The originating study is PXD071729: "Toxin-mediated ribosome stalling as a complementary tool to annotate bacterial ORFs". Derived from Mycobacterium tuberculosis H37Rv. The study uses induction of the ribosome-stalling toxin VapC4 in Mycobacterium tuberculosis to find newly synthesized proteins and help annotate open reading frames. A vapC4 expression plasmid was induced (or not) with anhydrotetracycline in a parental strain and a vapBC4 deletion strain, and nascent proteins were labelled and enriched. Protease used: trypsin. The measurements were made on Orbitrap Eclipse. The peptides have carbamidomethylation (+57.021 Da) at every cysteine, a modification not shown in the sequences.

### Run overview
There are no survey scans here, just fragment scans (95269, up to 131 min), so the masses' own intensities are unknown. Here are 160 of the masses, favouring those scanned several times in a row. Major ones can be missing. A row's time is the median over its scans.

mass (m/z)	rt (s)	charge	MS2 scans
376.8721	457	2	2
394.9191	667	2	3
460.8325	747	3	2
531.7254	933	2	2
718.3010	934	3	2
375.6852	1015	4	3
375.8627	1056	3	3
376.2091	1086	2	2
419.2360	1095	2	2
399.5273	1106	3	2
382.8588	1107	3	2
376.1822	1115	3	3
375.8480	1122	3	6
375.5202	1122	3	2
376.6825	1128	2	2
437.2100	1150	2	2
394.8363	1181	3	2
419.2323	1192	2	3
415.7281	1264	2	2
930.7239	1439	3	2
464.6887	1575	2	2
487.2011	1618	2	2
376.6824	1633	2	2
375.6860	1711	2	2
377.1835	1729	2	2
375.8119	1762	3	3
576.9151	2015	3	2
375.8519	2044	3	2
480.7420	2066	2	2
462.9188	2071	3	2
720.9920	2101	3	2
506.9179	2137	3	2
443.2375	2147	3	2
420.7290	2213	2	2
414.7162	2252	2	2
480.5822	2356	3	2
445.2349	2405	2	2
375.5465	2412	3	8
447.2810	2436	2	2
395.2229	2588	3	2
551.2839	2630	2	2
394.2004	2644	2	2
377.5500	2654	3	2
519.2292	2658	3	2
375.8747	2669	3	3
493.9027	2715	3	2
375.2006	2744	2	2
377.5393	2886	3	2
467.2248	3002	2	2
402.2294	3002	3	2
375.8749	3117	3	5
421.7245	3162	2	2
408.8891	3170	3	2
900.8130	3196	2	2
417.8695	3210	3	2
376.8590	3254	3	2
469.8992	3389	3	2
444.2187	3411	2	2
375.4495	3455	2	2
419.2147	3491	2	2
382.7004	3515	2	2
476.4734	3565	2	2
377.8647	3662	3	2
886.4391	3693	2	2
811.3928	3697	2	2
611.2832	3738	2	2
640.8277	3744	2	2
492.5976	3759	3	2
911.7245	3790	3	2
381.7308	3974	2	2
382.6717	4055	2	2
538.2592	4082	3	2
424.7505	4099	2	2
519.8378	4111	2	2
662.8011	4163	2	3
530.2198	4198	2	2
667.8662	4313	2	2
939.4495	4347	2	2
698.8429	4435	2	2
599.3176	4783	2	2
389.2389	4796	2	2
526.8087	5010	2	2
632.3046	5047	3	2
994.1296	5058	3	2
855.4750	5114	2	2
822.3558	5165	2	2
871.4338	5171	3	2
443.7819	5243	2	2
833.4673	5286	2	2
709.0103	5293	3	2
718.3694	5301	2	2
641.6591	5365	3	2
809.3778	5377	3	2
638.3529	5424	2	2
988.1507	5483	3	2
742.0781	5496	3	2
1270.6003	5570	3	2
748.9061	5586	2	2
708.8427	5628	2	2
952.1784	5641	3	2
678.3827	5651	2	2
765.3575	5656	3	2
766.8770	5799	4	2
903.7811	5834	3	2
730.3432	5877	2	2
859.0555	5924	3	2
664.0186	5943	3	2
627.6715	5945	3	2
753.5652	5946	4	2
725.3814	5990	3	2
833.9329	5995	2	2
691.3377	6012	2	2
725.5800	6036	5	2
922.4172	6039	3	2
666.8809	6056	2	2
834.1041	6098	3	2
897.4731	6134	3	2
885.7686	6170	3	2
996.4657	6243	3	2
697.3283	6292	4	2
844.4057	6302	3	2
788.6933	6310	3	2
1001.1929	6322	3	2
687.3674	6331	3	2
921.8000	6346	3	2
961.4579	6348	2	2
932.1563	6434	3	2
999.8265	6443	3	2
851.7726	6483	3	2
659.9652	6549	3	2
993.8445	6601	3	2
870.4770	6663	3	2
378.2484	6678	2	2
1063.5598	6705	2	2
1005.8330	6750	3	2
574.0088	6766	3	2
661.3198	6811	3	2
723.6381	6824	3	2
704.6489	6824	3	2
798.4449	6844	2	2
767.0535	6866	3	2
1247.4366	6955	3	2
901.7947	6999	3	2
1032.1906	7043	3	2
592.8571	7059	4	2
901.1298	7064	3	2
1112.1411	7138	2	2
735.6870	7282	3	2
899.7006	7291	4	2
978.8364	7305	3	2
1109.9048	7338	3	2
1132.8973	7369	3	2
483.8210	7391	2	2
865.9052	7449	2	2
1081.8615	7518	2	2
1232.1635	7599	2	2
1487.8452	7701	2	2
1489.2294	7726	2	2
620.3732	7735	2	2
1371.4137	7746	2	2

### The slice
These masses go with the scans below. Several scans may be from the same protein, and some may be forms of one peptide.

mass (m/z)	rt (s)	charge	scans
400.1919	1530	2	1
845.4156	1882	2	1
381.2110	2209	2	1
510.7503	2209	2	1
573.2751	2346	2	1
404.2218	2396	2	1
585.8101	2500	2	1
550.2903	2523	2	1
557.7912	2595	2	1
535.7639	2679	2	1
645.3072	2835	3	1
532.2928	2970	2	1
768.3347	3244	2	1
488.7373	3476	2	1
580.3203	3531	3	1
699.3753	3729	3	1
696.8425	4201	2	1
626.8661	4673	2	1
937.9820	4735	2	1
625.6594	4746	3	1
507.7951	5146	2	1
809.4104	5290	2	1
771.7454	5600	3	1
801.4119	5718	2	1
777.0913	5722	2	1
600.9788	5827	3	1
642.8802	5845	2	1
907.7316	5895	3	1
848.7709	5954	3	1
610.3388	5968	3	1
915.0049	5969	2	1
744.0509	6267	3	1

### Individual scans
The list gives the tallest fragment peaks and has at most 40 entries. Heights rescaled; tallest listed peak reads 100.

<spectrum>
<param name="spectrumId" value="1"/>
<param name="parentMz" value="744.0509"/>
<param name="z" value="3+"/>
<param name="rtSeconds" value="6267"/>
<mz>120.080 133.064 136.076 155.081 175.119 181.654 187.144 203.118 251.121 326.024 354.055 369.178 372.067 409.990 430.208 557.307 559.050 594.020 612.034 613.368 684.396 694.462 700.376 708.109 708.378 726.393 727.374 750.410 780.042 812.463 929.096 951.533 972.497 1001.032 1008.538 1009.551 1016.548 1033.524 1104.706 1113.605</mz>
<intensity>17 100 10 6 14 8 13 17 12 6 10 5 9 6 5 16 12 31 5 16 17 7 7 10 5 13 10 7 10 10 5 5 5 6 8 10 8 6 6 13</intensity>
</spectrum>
Labelled peaks: 175.12 = y1+ +R | 613.37 = y5+ | 684.40 = y6+ +A | 812.46 = y7+ +Q | 1016.55 = y9+ +GF | 1113.61 = y10+ +P | 557.31 = y10++ | 430.21 = internal PGFQ | 120.08 = F immonium | 136.08 = Y immonium
Candidates, best first:
1. INSFGYLYGTPGFQAPEIVR via the M+1 peak (highly likely)
Protein: Serine/threonine-protein kinase PknG (pknG, P9WI73)

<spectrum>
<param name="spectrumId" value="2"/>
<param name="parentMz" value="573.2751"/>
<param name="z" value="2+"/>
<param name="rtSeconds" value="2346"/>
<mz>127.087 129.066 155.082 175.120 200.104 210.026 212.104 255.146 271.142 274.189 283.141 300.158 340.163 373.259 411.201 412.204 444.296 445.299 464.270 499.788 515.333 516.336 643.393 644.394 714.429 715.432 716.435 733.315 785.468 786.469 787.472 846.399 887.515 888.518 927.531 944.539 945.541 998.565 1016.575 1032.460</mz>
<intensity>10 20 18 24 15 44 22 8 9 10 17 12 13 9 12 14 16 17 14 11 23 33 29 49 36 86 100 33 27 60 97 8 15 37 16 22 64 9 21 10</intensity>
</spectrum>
Labelled peaks: 175.12 = y1+ +R | 733.32 = y7+ | 846.40 = y8+ +I | 1032.46 = y10+ +GE | 300.16 = b3+ +IGE
Candidates, best first:
1. IGEIGGDAEER (more likely than not)
Protein: Succinate--CoA ligase [ADP-forming] subunit alpha (sucD, P9WGC7), if the peptide is right

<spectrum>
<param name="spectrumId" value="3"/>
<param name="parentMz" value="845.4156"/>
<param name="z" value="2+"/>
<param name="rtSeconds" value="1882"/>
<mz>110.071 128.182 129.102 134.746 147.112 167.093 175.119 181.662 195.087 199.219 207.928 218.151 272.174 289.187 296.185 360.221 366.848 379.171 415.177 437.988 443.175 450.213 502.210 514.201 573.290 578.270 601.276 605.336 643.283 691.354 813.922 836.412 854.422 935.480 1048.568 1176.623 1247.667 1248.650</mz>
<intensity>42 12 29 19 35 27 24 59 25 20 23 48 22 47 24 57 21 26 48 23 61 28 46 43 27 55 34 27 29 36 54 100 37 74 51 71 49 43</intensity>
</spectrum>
Labelled peaks: 147.11 = y1+ +K | 218.15 = y2+ +A | 289.19 = y3+ +A | 360.22 = y4+ +A | 605.34 = y7+ +SGT | 836.41 = y10+ +SGS | 935.48 = y11+ +V | 1048.57 = y12+ +I | 1176.62 = y14+ +GA | 1247.67 = y15+ +A | 443.18 = b4+ | 514.20 = b5+ +A | 854.42 = b9+ | 129.10 = y1-H2O+ | 379.17 = b4-CH4SO+ | 450.21 = b5-CH4SO+ | 578.27 = b7-CH4SO+ | 691.35 = b8-CH4SO+ | 415.18 = a4+ | 167.09 = internal GH-CO | 195.09 = internal GH | 110.07 = H immonium
Candidates, best first:
1. TM[Oxidation]GHAGAIVSGSSGTAAAK (almost certain)
Protein: Succinate--CoA ligase [ADP-forming] subunit alpha (sucD, P9WGC7)

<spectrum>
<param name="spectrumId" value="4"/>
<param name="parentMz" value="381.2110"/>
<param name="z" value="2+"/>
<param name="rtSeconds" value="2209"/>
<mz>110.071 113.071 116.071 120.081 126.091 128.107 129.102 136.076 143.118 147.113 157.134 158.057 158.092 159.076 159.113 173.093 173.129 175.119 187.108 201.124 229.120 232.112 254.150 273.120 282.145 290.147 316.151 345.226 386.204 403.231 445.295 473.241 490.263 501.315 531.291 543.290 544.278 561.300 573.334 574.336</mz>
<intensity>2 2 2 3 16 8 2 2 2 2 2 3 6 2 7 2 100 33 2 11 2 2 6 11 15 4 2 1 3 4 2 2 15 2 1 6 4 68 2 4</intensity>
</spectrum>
Labelled peaks: 175.12 = y1+ +R | 290.15 = y2+ +D | 403.23 = y3+ +I | 490.26 = y4+ +S | 561.30 = y5+ +A | 201.12 = b2+ +SI | 158.09 = y1-NH3+ | 273.12 = y2-NH3+ | 386.20 = y3-NH3+ | 473.24 = y4-NH3+ | 543.29 = y5-H2O+ | 544.28 = y5-NH3+ | 254.15 = b3-H2O+ | 173.13 = a2+ | 159.08 = internal AS | 229.12 = internal ID | 316.15 = internal SID
Candidates, best first:
1. SIASIDR (almost certain)
Protein: Flavin-dependent monooxygenase, oxygenase subunit HsaA (hsaA, P9WJA1)

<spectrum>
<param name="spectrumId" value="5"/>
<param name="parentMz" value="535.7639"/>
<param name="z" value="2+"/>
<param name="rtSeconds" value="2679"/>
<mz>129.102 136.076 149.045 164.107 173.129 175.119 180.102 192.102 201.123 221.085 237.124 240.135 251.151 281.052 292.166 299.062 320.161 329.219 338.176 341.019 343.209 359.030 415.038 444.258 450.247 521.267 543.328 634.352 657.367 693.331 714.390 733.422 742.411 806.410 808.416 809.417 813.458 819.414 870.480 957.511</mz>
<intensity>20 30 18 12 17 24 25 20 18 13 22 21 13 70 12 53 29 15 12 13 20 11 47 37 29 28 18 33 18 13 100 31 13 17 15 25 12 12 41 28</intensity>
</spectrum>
Labelled peaks: 693.33 = y6+ | 806.41 = y7+ +L | 129.10 = y1-H2O+ | 742.41 = y7-CH4SO+ | 237.12 = a2+ | 136.08 = Y immonium
Candidates, best first:
1. YTLVDM[Oxidation]ANK (highly likely)
Protein: Serine/threonine-protein kinase PknG (pknG, P9WI73)

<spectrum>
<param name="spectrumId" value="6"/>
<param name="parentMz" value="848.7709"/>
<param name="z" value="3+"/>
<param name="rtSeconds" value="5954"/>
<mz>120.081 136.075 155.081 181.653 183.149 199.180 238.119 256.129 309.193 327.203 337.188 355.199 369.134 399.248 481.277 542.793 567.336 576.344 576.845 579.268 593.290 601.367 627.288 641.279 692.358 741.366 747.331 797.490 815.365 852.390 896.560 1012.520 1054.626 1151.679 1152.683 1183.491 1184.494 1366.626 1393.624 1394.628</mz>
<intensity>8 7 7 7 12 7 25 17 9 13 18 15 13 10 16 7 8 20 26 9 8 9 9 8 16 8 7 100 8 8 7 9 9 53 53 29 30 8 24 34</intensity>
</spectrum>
Labelled peaks: 601.37 = y6+ | 797.49 = y8+ +PV | 399.25 = y8++ | 896.56 = y9+ +V | 1054.63 = y11+ +GT | 1151.68 = y12+ +P | 576.34 = y12++ | 369.13 = b3+ +AHC | 579.27 = b5+ +PL | 692.36 = b6+ +L | 852.39 = b7+ +C | 1183.49 = b10+ +TDD | 1393.62 = b12+ +PL | 567.34 = y12-H2O++ | 155.08 = internal PG | 238.12 = internal PGT-H2O | 256.13 = internal PGT | 327.20 = internal NVI | 355.20 = internal PGTV | 481.28 = internal PVANV | 576.85 = y12++ iso1 | 1152.68 = y12+ iso1 | 1184.49 = b10+ iso1 | 1394.63 = b12+ iso1
Candidates, best first:
1. AHCPLLCTDDPLPGTVPVANVIGK (highly likely)
Protein: Signal peptidase I (lepB, P9WKA1)

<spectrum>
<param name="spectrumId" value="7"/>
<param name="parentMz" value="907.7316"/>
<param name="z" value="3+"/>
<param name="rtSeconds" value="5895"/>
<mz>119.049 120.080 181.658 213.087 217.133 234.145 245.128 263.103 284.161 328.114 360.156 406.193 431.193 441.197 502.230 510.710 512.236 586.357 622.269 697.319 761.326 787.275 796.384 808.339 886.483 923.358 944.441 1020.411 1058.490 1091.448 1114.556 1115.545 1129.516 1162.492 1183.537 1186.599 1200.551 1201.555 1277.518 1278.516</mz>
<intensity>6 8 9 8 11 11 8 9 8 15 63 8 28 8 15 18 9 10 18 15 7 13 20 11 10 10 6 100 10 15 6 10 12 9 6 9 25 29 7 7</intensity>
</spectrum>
Labelled peaks: 234.15 = y2+ +SK | 406.19 = y4+ +GD | 622.27 = y6+ +SE | 808.34 = y8+ +AD | 923.36 = y9+ +D | 1020.41 = y10+ +P | 510.71 = y10++ | 1091.45 = y11+ +A | 1162.49 = y12+ +A | 1277.52 = y13+ +D | 761.33 = y15++ +PF | 213.09 = b2+ +DP | 328.11 = b3+ +D | 441.20 = b4+ +I | 512.24 = b5+ +A | 697.32 = b7+ +GQ | 796.38 = b8+ +V | 1129.52 = b11+ +FDA | 1200.55 = b12+ +A | 1183.54 = b12-NH3+ | 217.13 = internal PF-CO | 245.13 = internal PF | 263.10 = internal FD | 360.16 = internal PFD | 431.19 = internal APFD | 502.23 = internal PFDAA | 120.08 = F immonium | 1201.56 = b12+ iso1 | 1278.52 = y13+ iso1
Candidates, best first:
1. DPDIAGQVFDAAPFDAAPDADSEGDSK (almost certain)
Protein: Signal peptidase I (lepB, P9WKA1)

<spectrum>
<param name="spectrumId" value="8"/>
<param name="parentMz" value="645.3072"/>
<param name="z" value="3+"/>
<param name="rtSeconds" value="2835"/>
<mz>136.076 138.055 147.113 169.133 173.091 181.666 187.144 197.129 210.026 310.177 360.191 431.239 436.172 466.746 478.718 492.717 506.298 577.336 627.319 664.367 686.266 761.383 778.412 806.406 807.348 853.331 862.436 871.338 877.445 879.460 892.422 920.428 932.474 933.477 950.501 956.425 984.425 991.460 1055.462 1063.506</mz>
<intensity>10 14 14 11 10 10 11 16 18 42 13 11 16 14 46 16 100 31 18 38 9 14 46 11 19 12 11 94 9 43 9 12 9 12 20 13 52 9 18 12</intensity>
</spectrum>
Labelled peaks: 147.11 = y1+ +K | 310.18 = y2+ +Y | 506.30 = y4+ +PV | 577.34 = y5+ +A | 664.37 = y6+ +S | 778.41 = y7+ +N | 879.46 = y8+ +T | 950.50 = y9+ +A | 871.34 = b9+ | 436.17 = b9++ | 984.43 = b10+ +L | 492.72 = b10++ | 1055.46 = b11+ +A | 761.38 = y7-NH3+ | 862.44 = y8-NH3+ | 933.48 = y9-NH3+ | 466.75 = y9-H2O++ | 853.33 = b9-H2O+ | 920.43 = b10-CH4SO+ | 991.46 = b11-CH4SO+ | 956.43 = a10+ | 169.13 = internal PV-CO | 173.09 = internal TA | 197.13 = internal PV | 360.19 = internal PVY | 136.08 = Y immonium
Candidates, best first:
1. AM[Oxidation]NDHTAGGLATNSAPVYK (almost certain)
Protein: Flavin-dependent monooxygenase, oxygenase subunit HsaA (hsaA, P9WJA1)

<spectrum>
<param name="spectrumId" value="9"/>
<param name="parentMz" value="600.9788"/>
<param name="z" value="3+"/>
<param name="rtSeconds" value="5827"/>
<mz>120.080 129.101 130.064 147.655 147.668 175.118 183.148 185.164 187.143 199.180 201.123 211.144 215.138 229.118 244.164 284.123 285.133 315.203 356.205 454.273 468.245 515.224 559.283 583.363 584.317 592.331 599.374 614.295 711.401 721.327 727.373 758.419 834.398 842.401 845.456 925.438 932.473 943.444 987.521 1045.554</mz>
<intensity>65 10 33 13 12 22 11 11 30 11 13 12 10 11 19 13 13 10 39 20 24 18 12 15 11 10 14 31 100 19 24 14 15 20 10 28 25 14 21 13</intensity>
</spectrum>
Labelled peaks: 244.16 = y2+ +PK | 315.20 = y3+ +A | 711.40 = y7+ | 356.21 = y7++ | 285.13 = b2+ +HF | 515.22 = b4+ +TE | 614.30 = b5+ +V | 727.37 = b6+ +L | 842.40 = b7+ +D | 943.44 = b8+ +T | 129.10 = y1-H2O+ | 925.44 = b8-H2O+ | 201.12 = internal EV-CO | 229.12 = internal EV | 284.12 = internal PGE | 468.25 = internal PGELA | 120.08 = F immonium
Candidates, best first:
1. HFTEVLDTFPGELAPK (almost certain)
Protein: Serine/threonine-protein kinase PknG (pknG, P9WI73)

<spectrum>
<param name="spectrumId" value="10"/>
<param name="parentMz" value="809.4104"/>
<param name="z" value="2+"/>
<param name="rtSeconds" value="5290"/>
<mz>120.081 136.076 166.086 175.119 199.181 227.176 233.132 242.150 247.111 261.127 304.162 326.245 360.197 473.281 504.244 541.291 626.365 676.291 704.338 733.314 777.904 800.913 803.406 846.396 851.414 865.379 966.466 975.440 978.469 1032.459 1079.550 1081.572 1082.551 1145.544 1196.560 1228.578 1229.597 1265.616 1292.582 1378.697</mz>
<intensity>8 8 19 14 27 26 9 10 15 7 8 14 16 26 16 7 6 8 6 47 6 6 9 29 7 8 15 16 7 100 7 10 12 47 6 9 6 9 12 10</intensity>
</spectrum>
Labelled peaks: 175.12 = y1+ +R | 304.16 = y2+ +E | 504.24 = y4+ +AE | 676.29 = y6+ +GD | 733.31 = y7+ +G | 846.40 = y8+ +I | 975.44 = y9+ +E | 1032.46 = y10+ +G | 1145.54 = y11+ +I | 1292.58 = y12+ +M[Oxidation] | 227.18 = b2+ +LI | 326.25 = b3+ +V | 473.28 = b4+ +M[Oxidation] | 1228.58 = y12-CH4SO+ | 199.18 = a2+ | 233.13 = internal M[Oxidation]I-CO | 247.11 = internal VM[Oxidation] | 261.13 = internal M[Oxidation]I | 360.20 = internal IVM[Oxidation]
Candidates, best first:
1. LIVM[Oxidation]IGEIGGDAEER (almost certain)
Protein: Succinate--CoA ligase [ADP-forming] subunit alpha (sucD, P9WGC7)

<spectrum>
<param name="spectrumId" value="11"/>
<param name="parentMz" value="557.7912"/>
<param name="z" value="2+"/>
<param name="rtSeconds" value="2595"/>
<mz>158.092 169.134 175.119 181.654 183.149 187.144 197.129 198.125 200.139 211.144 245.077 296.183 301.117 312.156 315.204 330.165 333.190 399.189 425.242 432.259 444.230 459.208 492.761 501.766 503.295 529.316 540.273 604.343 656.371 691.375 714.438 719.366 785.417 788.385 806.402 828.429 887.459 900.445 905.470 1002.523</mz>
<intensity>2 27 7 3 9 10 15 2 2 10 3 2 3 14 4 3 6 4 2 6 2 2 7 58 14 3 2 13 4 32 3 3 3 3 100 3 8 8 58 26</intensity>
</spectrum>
Labelled peaks: 175.12 = y1+ +R | 656.37 = y6+ | 785.42 = y7+ +E | 900.45 = y8+ +D | 330.17 = b3+ +TLD | 459.21 = b4+ +E | 158.09 = y1-NH3+ | 197.13 = b2-H2O+ | 312.16 = b3-H2O+ | 540.27 = b5-H2O+ | 187.14 = a2+
Candidates, best first:
1. TLDEVPPTSR (highly likely)
Protein: Serine/threonine-protein kinase PknG (pknG, P9WI73)

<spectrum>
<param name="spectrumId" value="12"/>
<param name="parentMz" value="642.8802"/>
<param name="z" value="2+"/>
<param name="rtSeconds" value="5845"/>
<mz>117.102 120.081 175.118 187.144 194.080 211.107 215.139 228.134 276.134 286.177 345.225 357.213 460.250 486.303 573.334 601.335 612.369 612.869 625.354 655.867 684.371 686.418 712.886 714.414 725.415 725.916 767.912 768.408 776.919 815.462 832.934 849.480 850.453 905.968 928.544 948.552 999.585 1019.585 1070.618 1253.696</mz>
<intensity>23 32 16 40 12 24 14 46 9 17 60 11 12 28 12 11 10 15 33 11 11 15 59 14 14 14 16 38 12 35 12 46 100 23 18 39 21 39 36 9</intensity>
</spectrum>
Labelled peaks: 175.12 = y1+ +R | 486.30 = y4+ +LPT | 601.34 = y5+ +D | 714.41 = y6+ +L | 815.46 = y7+ +T | 928.54 = y8+ +L | 999.59 = y9+ +A | 1070.62 = y10+ +A | 215.14 = b2+ +TL | 286.18 = b3+ +A | 357.21 = b4+ +A | 187.14 = a2+
Candidates, best first:
1. TLAALTLDLPTR (almost certain)
Protein: Serine/threonine-protein kinase PknG (pknG, P9WI73)
Probable second peptide in the scan: VQFQGGGPHAVYLLDGLR (3+, m/z 643.01): 228.13 = b2+ | 345.23 = y3+ | 460.25 = y4+ | 573.33 = y5+ | 686.42 = y6+ | 849.48 = y7+ | 948.55 = y8+ | 1019.59 = y9+ | 1253.70 = y11+

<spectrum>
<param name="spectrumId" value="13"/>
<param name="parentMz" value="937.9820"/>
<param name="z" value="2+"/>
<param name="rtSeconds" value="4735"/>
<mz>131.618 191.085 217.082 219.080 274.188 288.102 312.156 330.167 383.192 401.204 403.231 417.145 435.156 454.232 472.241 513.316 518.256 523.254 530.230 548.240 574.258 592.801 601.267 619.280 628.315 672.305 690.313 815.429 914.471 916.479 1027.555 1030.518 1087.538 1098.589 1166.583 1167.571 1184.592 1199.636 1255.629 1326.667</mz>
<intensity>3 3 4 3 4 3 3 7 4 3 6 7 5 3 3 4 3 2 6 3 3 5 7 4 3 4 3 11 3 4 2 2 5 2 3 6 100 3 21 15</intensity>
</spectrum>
Labelled peaks: 513.32 = y4+ | 914.47 = y8+ | 1027.56 = y9+ +L | 1098.59 = y10+ +A | 1199.64 = y11+ +T | 1030.52 = b11-H2O+
Candidates, best first:
1. LFEASGATALSNEAPIQR (highly likely)
Protein: Flavin-dependent monooxygenase, oxygenase subunit HsaA (hsaA, P9WJA1)
Probable second peptide in the scan: SMSELAAPGNTPSLDEVR (2+, m/z 937.45): 219.08 = b2+ | 274.19 = y2+ | 403.23 = y3+ | 435.16 = b4+ | 518.26 = y4+ | 548.24 = b5+ | 619.28 = b6+ | 690.31 = b7+ | 815.43 = y7+ | 916.48 = y8+ | 1087.54 = y10+ | 1184.59 = y11+ | 1255.63 = y12+ | 1326.67 = y13+

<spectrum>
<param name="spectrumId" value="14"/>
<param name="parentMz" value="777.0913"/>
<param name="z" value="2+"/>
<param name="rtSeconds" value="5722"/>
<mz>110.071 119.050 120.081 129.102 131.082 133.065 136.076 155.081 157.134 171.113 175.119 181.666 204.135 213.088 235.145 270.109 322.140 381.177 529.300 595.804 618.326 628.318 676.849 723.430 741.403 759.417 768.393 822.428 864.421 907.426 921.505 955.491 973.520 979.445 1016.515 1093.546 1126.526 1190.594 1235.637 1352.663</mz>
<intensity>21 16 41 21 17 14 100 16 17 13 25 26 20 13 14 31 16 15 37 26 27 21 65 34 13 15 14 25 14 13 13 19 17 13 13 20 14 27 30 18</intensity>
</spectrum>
Labelled peaks: none made
Candidates, best first: no reliable match

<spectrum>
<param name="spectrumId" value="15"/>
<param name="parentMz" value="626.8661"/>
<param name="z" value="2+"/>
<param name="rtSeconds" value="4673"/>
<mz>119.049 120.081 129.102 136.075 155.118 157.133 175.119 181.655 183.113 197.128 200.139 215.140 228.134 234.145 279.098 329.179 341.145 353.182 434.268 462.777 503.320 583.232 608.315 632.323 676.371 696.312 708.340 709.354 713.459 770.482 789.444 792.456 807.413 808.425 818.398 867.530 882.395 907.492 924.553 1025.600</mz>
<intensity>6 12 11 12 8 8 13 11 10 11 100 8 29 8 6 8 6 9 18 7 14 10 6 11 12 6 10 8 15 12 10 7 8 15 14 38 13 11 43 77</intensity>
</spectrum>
Labelled peaks: 234.15 = y2+ +SK | 503.32 = y5+ +GLV | 713.46 = y7+ +PI | 770.48 = y8+ +G | 867.53 = y9+ +P | 434.27 = y9++ | 924.55 = y10+ +G | 462.78 = y10++ | 1025.60 = y11+ +T | 228.13 = b2+ +NI | 329.18 = b3+ +T | 129.10 = y1-H2O+ | 200.14 = a2+ | 197.13 = internal IT-H2O | 215.14 = internal IT
Candidates, best first:
1. NITGPGPIGLVSK (almost certain)
Protein: Succinate--CoA ligase [ADP-forming] subunit alpha (sucD, P9WGC7)

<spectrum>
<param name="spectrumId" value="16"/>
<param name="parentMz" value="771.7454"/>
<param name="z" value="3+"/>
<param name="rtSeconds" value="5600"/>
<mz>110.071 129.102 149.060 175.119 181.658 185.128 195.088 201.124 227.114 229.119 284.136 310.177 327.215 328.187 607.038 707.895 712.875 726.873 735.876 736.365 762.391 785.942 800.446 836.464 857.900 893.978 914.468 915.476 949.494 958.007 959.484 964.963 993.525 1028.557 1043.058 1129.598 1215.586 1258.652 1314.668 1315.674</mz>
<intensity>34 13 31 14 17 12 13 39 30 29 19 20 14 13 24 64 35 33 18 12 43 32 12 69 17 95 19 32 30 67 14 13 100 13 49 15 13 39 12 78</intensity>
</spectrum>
Labelled peaks: 175.12 = y1+ +R | 707.90 = y13++ | 785.94 = y15++ +GV | 836.46 = y16++ +T | 893.98 = y17++ +D | 958.01 = y18++ +Q | 993.53 = y19++ +A | 1043.06 = y20++ +V | 229.12 = b2+ +EV | 328.19 = b3+ +V | 949.49 = y18-NH3++ | 310.18 = b3-H2O+ | 201.12 = a2+
Candidates, best first:
1. EVVAQDTGVPRPGLSTIFSPSR (highly likely)
Protein: Serine/threonine-protein kinase PknG (pknG, P9WI73)

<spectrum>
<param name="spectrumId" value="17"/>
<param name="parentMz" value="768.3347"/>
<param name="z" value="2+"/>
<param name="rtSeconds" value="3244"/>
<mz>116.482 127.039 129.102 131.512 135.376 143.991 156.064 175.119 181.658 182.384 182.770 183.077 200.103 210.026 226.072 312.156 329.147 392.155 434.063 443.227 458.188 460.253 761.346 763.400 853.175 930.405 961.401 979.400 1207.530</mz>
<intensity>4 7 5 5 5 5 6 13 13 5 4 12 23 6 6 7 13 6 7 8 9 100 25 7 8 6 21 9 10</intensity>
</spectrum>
Labelled peaks: 175.12 = y1+ +R | 460.25 = y4+ +PST | 761.35 = y7+ +GED | 979.40 = y8+ +W[Dioxidation] | 1207.53 = y10+ +EV | 200.10 = b2+ +AQ | 329.15 = b3+ +E | 458.19 = b4+ +E | 961.40 = b8+ | 443.23 = y4-NH3+ | 183.08 = b2-NH3+
Candidates, best first:
1. AQEEVW[Dioxidation]GEDPSTR (highly likely)
Protein: Flavin-dependent monooxygenase, oxygenase subunit HsaA (hsaA, P9WJA1)

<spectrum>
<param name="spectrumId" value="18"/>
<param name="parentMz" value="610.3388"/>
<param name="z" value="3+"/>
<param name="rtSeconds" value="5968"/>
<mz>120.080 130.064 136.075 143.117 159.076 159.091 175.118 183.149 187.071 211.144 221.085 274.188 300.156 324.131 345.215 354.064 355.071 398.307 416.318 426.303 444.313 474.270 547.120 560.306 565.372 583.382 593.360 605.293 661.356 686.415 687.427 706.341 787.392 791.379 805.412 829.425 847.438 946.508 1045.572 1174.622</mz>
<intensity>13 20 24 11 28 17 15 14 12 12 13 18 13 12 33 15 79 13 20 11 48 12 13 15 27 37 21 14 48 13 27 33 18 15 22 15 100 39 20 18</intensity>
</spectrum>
Labelled peaks: 175.12 = y1+ +R | 274.19 = y2+ +V | 605.29 = y5+ +SED | 706.34 = y6+ +T | 805.41 = y7+ +V | 159.08 = b2+ +TG | 787.39 = y7-H2O+
Candidates, best first:
1. TGLPLVSVGTVVTSEDVR (highly likely)
Protein: Putative antitoxin VapB29 (vapB29, P9WJ37)
Probable second peptide in the scan: DAITSGIEVVWTNTPTK (3+, m/z 611.32): 187.07 = b2+ | 300.16 = b3+ | 345.22 = y3+ | 560.31 = y5+ | 661.36 = y6+ | 847.44 = y7+ | 946.51 = y8+ | 1045.57 = y9+ | 1174.62 = y10+

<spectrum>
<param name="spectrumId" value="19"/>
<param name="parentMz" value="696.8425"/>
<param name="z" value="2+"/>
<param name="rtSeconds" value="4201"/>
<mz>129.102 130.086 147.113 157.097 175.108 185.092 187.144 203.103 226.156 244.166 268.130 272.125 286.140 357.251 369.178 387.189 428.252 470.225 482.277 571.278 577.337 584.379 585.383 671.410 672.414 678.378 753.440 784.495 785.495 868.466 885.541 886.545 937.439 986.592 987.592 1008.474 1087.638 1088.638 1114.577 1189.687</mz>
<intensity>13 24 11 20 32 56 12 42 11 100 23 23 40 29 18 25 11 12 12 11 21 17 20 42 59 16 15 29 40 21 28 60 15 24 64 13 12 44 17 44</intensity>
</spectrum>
Labelled peaks: 937.44 = y8+ | 1008.47 = y9+ +A
Candidates, best first:
1. IAEAASDIDAAW[Trp->Kynurenin]R (less likely)
Protein: Flavin-dependent monooxygenase, oxygenase subunit HsaA (hsaA, P9WJA1), if the peptide is right

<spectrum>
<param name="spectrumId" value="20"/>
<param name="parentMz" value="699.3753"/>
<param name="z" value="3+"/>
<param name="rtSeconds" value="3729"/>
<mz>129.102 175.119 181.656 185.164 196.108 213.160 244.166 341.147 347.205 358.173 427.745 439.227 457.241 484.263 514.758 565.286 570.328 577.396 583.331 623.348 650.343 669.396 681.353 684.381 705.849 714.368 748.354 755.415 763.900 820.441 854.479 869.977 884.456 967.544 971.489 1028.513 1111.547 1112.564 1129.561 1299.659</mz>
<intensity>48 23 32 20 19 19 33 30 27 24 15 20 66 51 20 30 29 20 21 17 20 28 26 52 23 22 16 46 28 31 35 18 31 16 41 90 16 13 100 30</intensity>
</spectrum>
Labelled peaks: 175.12 = y1+ +R | 347.21 = y3+ +TA | 484.26 = y4+ +H | 583.33 = y5+ +V | 684.38 = y6+ +T | 755.42 = y7+ +A | 884.46 = y8+ +E | 971.49 = y9+ +S | 1028.51 = y10+ +G | 514.76 = y10++ | 1129.56 = y11+ +T | 565.29 = y11++ | 1299.66 = y13+ +GI | 650.34 = y13++ | 714.37 = y14++ +Q | 763.90 = y15++ +V | 820.44 = y16++ +I | 869.98 = y17++ +V | 358.17 = b3+ +DNK | 457.24 = b4+ +V | 570.33 = b5+ +I | 669.40 = b6+ +V | 854.48 = b8+ +QG | 427.75 = b8++ | 1111.55 = y11-H2O+ | 705.85 = y14-NH3++ | 341.15 = b3-NH3+ | 439.23 = b4-H2O+ | 185.16 = internal VI-CO | 213.16 = internal VI
Candidates, best first:
1. DNKVIVQGITGSEATVHTAR (almost certain)
Protein: Succinate--CoA ligase [ADP-forming] subunit alpha (sucD, P9WGC7)

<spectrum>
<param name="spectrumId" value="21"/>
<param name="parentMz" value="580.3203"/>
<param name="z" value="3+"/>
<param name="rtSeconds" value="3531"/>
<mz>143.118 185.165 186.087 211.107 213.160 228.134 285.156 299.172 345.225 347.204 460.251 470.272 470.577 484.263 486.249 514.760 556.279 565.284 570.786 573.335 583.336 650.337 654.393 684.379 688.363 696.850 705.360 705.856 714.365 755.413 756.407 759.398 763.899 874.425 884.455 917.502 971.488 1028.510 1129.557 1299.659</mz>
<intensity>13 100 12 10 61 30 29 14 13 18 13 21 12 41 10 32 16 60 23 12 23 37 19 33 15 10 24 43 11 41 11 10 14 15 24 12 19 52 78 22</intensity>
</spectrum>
Relative to scan 20, this peptide measures about 357.16 Da lighter. Shared peaks include that scan's y10+, y10++, y11+, y11++, y13+, y13++, y14++ and y15++. Shifted by that mass: scan 20's b5+ to 213.16 (b2+ here).
Labelled peaks: 347.20 = y3+ +TAR | 484.26 = y4+ +H | 583.34 = y5+ +V | 684.38 = y6+ +T | 755.41 = y7+ +A | 884.46 = y8+ +E | 971.49 = y9+ +S | 486.25 = y9++ | 1028.51 = y10+ +G | 514.76 = y10++ | 1129.56 = y11+ +T | 565.28 = y11++ | 1299.66 = y13+ +GI | 650.34 = y13++ | 714.37 = y14++ +Q | 763.90 = y15++ +V | 213.16 = b2+ +VI | 556.28 = y11-H2O++ | 705.36 = y14-H2O++ | 705.86 = y14-NH3++ | 688.36 = b14-NH3++ | 185.17 = a2+ | 186.09 = internal QG | 228.13 = internal VQ | 285.16 = internal VQG | 299.17 = internal QGI
Candidates, best first:
1. VIVQGITGSEATVHTAR (almost certain)
Protein: Succinate--CoA ligase [ADP-forming] subunit alpha (sucD, P9WGC7)

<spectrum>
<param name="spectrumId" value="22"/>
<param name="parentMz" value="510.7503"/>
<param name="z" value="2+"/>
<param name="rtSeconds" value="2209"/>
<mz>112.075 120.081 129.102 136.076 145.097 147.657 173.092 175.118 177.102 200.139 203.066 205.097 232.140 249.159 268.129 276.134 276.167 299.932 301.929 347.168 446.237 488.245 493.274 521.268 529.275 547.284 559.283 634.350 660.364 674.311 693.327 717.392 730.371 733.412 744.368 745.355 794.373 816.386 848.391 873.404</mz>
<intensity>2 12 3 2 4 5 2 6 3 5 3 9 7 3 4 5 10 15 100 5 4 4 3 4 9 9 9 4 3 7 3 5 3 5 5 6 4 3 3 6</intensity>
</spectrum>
Labelled peaks: 175.12 = y1+ +R | 232.14 = y2+ +G | 347.17 = y3+ +N[Deamidated] | 446.24 = y4+ +V | 547.28 = y5+ +T | 660.36 = y6+ +L | 717.39 = y7+ +G | 203.07 = b2+ +SD | 529.28 = y5-H2O+
Candidates, best first:
1. SDTGLTVN[Deamidated]GR (almost certain)
Protein: Signal peptidase I (lepB, P9WKA1)

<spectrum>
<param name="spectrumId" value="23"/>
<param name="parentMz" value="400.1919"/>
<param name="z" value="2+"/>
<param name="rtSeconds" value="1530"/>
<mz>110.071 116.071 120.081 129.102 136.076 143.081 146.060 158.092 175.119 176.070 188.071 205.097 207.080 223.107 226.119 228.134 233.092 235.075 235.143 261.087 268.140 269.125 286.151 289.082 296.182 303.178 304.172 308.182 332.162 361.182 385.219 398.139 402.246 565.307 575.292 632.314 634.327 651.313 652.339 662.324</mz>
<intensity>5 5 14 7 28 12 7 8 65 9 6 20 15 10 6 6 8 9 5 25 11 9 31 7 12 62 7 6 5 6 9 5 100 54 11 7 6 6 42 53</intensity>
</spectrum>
Labelled peaks: none made
Candidates, best first: no peptide assigned

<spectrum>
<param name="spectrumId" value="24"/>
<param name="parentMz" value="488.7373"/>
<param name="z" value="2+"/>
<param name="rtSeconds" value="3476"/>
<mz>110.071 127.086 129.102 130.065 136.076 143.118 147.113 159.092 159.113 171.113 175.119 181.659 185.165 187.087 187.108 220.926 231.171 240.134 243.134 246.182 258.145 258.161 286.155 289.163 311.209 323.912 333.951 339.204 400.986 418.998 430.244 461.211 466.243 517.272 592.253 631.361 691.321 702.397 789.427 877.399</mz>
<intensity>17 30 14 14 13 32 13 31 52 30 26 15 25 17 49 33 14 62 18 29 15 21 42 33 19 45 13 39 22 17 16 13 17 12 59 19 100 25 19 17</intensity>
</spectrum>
Labelled peaks: 175.12 = y1+ +R | 289.16 = y2+ +N | 461.21 = y4+ +GD | 592.25 = y5+ +M | 691.32 = y6+ +V | 877.40 = y7+ +W | 286.16 = b2+ +VW | 258.16 = a2+ | 159.09 = W immonium
Candidates, best first:
1. VWVMGDNR (almost certain)
Protein: Signal peptidase I (lepB, P9WKA1)

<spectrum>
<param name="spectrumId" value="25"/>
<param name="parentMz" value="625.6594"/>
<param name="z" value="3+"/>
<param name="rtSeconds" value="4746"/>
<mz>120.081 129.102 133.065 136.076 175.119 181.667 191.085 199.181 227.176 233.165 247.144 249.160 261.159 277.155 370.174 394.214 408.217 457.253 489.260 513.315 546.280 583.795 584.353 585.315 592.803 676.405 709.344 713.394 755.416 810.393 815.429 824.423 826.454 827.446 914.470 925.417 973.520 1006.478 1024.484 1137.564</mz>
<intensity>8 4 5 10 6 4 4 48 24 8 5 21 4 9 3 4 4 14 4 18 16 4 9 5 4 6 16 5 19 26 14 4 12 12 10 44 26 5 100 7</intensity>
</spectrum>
Labelled peaks: 175.12 = y1+ +R | 513.32 = y4+ +PIQ | 584.35 = y5+ +A | 713.39 = y6+ +E | 827.45 = y7+ +N | 914.47 = y8+ +S | 261.16 = b2+ +LF | 233.17 = a2+ | 120.08 = F immonium
Candidates, best first:
1. LFEASGATALSNEAPIQR (highly likely)
Protein: Flavin-dependent monooxygenase, oxygenase subunit HsaA (hsaA, P9WJA1)
Probable second peptide in the scan: IIVDTYGGWAR (2+, m/z 625.83): 227.18 = b2+ | 489.26 = y4+ | 546.28 = y5+ | 709.34 = y6+ | 810.39 = y7+ | 925.42 = y8+ | 1024.48 = y9+ | 1137.56 = y10+

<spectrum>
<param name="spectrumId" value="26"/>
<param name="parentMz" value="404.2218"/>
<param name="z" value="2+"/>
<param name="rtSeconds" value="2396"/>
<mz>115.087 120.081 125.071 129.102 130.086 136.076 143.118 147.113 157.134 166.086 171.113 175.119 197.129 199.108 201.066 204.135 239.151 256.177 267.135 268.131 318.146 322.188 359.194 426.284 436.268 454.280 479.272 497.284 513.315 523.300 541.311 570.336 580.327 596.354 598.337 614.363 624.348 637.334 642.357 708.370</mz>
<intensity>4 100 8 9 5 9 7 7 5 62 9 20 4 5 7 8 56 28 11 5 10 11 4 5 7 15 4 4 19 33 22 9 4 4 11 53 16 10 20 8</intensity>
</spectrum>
Labelled peaks: 166.09 = y1+ +F | 267.14 = y2+ +T | 708.37 = y6+ | 256.18 = b2+ +VR | 454.28 = b4+ +PT | 541.31 = b5+ +S | 642.36 = b6+ +T | 239.15 = b2-NH3+ | 436.27 = b4-H2O+ | 523.30 = b5-H2O+ | 624.35 = b6-H2O+ | 426.28 = a4+ | 513.32 = a5+ | 614.36 = a6+ | 171.11 = internal PT-CO | 199.11 = internal PT | 120.08 = F immonium
Candidates, best first:
1. VRPTSTF (almost certain)
Protein: Serine/threonine-protein kinase PknG (pknG, P9WI73)

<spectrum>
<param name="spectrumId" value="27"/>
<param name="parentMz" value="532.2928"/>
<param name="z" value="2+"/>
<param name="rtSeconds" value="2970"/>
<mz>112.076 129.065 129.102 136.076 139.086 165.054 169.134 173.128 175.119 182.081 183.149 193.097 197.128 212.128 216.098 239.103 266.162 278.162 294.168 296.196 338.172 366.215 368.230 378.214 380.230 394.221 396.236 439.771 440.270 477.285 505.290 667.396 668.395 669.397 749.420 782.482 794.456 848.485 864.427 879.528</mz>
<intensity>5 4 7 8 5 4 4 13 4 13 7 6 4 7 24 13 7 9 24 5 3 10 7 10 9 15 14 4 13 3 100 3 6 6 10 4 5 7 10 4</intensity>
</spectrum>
Labelled peaks: 182.08 = y1+ +Y | 239.10 = y2+ +G | 338.17 = y3+ +V | 749.42 = y7+ | 848.49 = y8+ +V | 216.10 = b2+ +TN | 296.20 = internal PVV | 136.08 = Y immonium
Candidates, best first:
1. TNVSKPVVGY (almost certain)
Protein: Succinate--CoA ligase [ADP-forming] subunit alpha (sucD, P9WGC7)

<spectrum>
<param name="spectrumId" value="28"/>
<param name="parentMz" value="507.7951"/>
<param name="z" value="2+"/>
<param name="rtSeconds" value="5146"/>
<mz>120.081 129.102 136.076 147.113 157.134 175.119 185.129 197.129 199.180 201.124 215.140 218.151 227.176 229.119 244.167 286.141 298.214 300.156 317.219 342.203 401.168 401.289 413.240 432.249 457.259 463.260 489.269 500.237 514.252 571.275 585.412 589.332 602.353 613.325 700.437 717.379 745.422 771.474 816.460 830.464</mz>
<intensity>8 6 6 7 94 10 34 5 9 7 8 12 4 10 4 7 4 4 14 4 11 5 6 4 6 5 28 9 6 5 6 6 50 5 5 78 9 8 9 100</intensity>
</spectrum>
Labelled peaks: 147.11 = y1+ +K | 218.15 = y2+ +A | 317.22 = y3+ +V | 432.25 = y4+ +D | 489.27 = y5+ +G | 602.35 = y6+ +L | 717.38 = y7+ +D | 830.46 = y8+ +L | 185.13 = b2+ +AL | 298.21 = b3+ +L | 413.24 = b4+ +D | 129.10 = y1-H2O+ | 201.12 = y2-NH3+ | 157.13 = a2+ | 199.18 = internal LL-CO | 227.18 = internal LL | 229.12 = internal LD | 286.14 = internal DLG | 342.20 = internal LLD | 401.17 = internal DLGD
Candidates, best first:
1. ALLDLGDVAK (almost certain)
Protein: Serine/threonine-protein kinase PknG (pknG, P9WI73)

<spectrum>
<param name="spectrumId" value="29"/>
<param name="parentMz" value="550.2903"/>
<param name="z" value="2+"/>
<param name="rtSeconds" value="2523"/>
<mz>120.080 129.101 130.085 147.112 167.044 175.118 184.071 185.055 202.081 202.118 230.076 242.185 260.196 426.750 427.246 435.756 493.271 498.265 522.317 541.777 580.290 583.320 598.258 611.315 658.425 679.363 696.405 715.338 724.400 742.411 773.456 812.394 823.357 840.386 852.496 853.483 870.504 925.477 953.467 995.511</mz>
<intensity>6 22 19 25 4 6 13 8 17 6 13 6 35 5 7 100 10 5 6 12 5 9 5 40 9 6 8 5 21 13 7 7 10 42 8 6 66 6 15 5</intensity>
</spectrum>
Labelled peaks: 147.11 = y1+ +K | 260.20 = y2+ +L | 658.43 = y5+ +RLE | 773.46 = y6+ +D | 870.50 = y7+ +P | 435.76 = y7++ | 493.27 = y8++ +D | 230.08 = b2+ +ND | 598.26 = b5+ +PDR | 840.39 = b7+ +LE | 953.47 = b8+ +L | 129.10 = y1-H2O+ | 130.09 = y1-NH3+ | 242.19 = y2-H2O+ | 852.50 = y7-H2O+ | 853.48 = y7-NH3+ | 426.75 = y7-H2O++ | 427.25 = y7-NH3++ | 823.36 = b7-NH3+ | 202.08 = a2+ | 812.39 = a7+ | 925.48 = a8+ | 541.78 = p-NH3++ | 611.32 = internal PDRLE | 724.40 = internal PDRLEL
Candidates, best first:
1. NDPDRLELK (almost certain)
Protein: Large ribosomal subunit protein bL33B (rpmG2, P9WH95)

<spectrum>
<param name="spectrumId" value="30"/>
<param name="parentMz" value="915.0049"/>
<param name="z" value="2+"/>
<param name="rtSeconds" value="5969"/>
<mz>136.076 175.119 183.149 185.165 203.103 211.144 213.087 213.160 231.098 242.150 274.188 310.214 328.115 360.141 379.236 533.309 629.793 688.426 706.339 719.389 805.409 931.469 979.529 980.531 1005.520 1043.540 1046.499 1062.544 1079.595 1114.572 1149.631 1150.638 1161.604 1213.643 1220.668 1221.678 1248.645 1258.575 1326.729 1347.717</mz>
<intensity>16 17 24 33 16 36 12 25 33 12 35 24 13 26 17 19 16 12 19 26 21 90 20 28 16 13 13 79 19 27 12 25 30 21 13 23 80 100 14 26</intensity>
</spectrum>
Same neutral mass as scan 18, at another charge and at about the same time. Shared peaks include scan 18's y1+, y2+, y6+ and y7+.
Labelled peaks: 175.12 = y1+ +R | 274.19 = y2+ +V | 706.34 = y6+ | 805.41 = y7+ +V | 1005.52 = y9+ +TV | 1062.54 = y10+ +G | 1161.60 = y11+ +V | 1248.65 = y12+ +S | 1347.72 = y13+ +V | 310.21 = internal PLV
Candidates, best first:
1. TGLPLVSVGTVVTSEDVR (almost certain)
Protein: Putative antitoxin VapB29 (vapB29, P9WJ37)
Probable second peptide in the scan: VLTEEPDDPDWSWLK (2+, m/z 915.43): 213.16 = b2+ | 533.31 = y4+ | 719.39 = y5+ | 931.47 = y7+ | 1046.50 = y8+ | 1258.58 = y10+

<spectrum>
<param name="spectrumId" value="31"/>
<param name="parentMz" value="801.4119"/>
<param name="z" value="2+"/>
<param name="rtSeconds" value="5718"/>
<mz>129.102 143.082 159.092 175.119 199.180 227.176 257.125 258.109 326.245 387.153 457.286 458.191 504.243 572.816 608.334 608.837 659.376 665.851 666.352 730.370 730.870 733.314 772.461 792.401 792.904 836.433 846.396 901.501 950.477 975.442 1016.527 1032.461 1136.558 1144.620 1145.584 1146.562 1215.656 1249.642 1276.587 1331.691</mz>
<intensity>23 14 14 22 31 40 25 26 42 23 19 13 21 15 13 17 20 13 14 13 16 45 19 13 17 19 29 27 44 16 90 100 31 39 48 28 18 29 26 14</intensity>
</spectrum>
Against scan 10, this peptide measures about 16.00 Da lighter. The peaks in common include that scan's b2+, b3+, y1+, y4+, y7+, y8+, y9+ and y10+. Shifted by that mass: that scan's b4+ to 457.29, y12+ to 1276.59.
Labelled peaks: 175.12 = y1+ +R | 504.24 = y4+ +AEE | 733.31 = y7+ +GGD | 846.40 = y8+ +I | 975.44 = y9+ +E | 1032.46 = y10+ +G | 1276.59 = y12+ +MI | 227.18 = b2+ +LI | 326.25 = b3+ +V | 457.29 = b4+ +M | 199.18 = a2+ | 792.90 = p-NH3++
Candidates, best first:
1. LIVMIGEIGGDAEER (almost certain)
Protein: Succinate--CoA ligase [ADP-forming] subunit alpha (sucD, P9WGC7)

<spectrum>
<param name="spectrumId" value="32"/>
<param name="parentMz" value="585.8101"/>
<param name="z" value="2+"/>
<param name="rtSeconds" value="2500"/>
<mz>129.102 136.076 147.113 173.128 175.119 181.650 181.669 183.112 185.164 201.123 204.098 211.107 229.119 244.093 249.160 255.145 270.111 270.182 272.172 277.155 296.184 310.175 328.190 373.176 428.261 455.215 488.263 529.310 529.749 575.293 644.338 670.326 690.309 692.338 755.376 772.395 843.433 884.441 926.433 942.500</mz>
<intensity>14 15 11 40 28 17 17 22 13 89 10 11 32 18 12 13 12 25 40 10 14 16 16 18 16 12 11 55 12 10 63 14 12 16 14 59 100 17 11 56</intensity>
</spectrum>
Relative to scan 16, this peptide measures about 1142.61 Da lighter. Shared peaks include scan 16's b2+, b3+ and y1+.
Labelled peaks: 175.12 = y1+ +R | 272.17 = y2+ +P | 428.26 = y4+ +GV | 529.31 = y5+ +T | 644.34 = y6+ +D | 772.40 = y7+ +Q | 843.43 = y8+ +A | 942.50 = y9+ +V | 229.12 = b2+ +EV | 328.19 = b3+ +V | 255.15 = y2-NH3+ | 755.38 = y7-NH3+ | 211.11 = b2-H2O+ | 310.18 = b3-H2O+ | 201.12 = a2+ | 244.09 = internal QD | 270.18 = internal VVA
Candidates, best first:
1. EVVAQDTGVPR (almost certain)
Protein: Serine/threonine-protein kinase PknG (pknG, P9WI73)

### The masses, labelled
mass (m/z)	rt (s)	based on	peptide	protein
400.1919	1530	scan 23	unknown	-
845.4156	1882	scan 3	TM[Oxidation]GHAGAIVSGSSGTAAAK	sucD
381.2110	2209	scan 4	SIASIDR	hsaA
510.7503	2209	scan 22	SDTGLTVN[Deamidated]GR	lepB
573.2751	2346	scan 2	IGEIGGDAEER (uncertain)	sucD, if the peptide is right
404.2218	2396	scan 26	VRPTSTF	pknG
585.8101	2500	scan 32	EVVAQDTGVPR	pknG
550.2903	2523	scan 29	NDPDRLELK	rpmG2
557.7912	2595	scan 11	TLDEVPPTSR	pknG
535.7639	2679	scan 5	YTLVDM[Oxidation]ANK	pknG
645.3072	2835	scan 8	AM[Oxidation]NDHTAGGLATNSAPVYK	hsaA
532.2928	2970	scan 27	TNVSKPVVGY	sucD
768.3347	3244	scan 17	AQEEVW[Dioxidation]GEDPSTR	hsaA
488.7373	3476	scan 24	VWVMGDNR	lepB
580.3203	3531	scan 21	VIVQGITGSEATVHTAR	sucD
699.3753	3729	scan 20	DNKVIVQGITGSEATVHTAR	sucD
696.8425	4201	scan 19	IAEAASDIDAAW[Trp->Kynurenin]R (only a guess)	hsaA, if the peptide is right
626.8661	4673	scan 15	NITGPGPIGLVSK	sucD
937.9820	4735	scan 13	LFEASGATALSNEAPIQR	hsaA
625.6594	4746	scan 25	LFEASGATALSNEAPIQR	hsaA
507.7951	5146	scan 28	ALLDLGDVAK	pknG
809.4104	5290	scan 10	LIVM[Oxidation]IGEIGGDAEER	sucD
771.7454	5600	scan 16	EVVAQDTGVPRPGLSTIFSPSR	pknG
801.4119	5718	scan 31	LIVMIGEIGGDAEER	sucD
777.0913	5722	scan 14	unknown	-
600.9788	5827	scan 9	HFTEVLDTFPGELAPK	pknG
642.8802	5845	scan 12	TLAALTLDLPTR	pknG
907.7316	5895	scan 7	DPDIAGQVFDAAPFDAAPDADSEGDSK	lepB
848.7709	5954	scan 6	AHCPLLCTDDPLPGTVPVANVIGK	lepB
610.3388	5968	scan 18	TGLPLVSVGTVVTSEDVR	vapB29
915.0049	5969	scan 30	TGLPLVSVGTVVTSEDVR	vapB29
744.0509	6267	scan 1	INSFGYLYGTPGFQAPEIVR via the M+1 peak	pknG

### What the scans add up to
- Scans 1, 5, 9, 11, 12, 16, 26, 28 and 32: 9 peptides of Serine/threonine-protein kinase PknG (pknG, P9WI73). These scans cover residues 300-319, 334-345, 398-419, 511-520, 558-573, 625-634 and 735-750 of its 750 residues.
- Scans 3, 10, 15, 20, 21, 27 and 31: 6 peptides of Succinate--CoA ligase [ADP-forming] subunit alpha (sucD, P9WGC7). These scans cover residues 11-30, 155-167, 215-229, 236-245 and 256-274 of its 303 residues. Scan 2 may belong here too.
- Scans 4, 8, 13, 17 and 25: 4 peptides of Flavin-dependent monooxygenase, oxygenase subunit HsaA (hsaA, P9WJA1). These scans cover residues 103-115, 212-230 and 333-357 of its 394 residues. Scan 19 may belong here too.
- Scans 6, 7, 22 and 24: 4 peptides of Signal peptidase I (lepB, P9WKA1). These scans cover residues 24-50, 188-197, 233-240 and 248-271 of its 294 residues.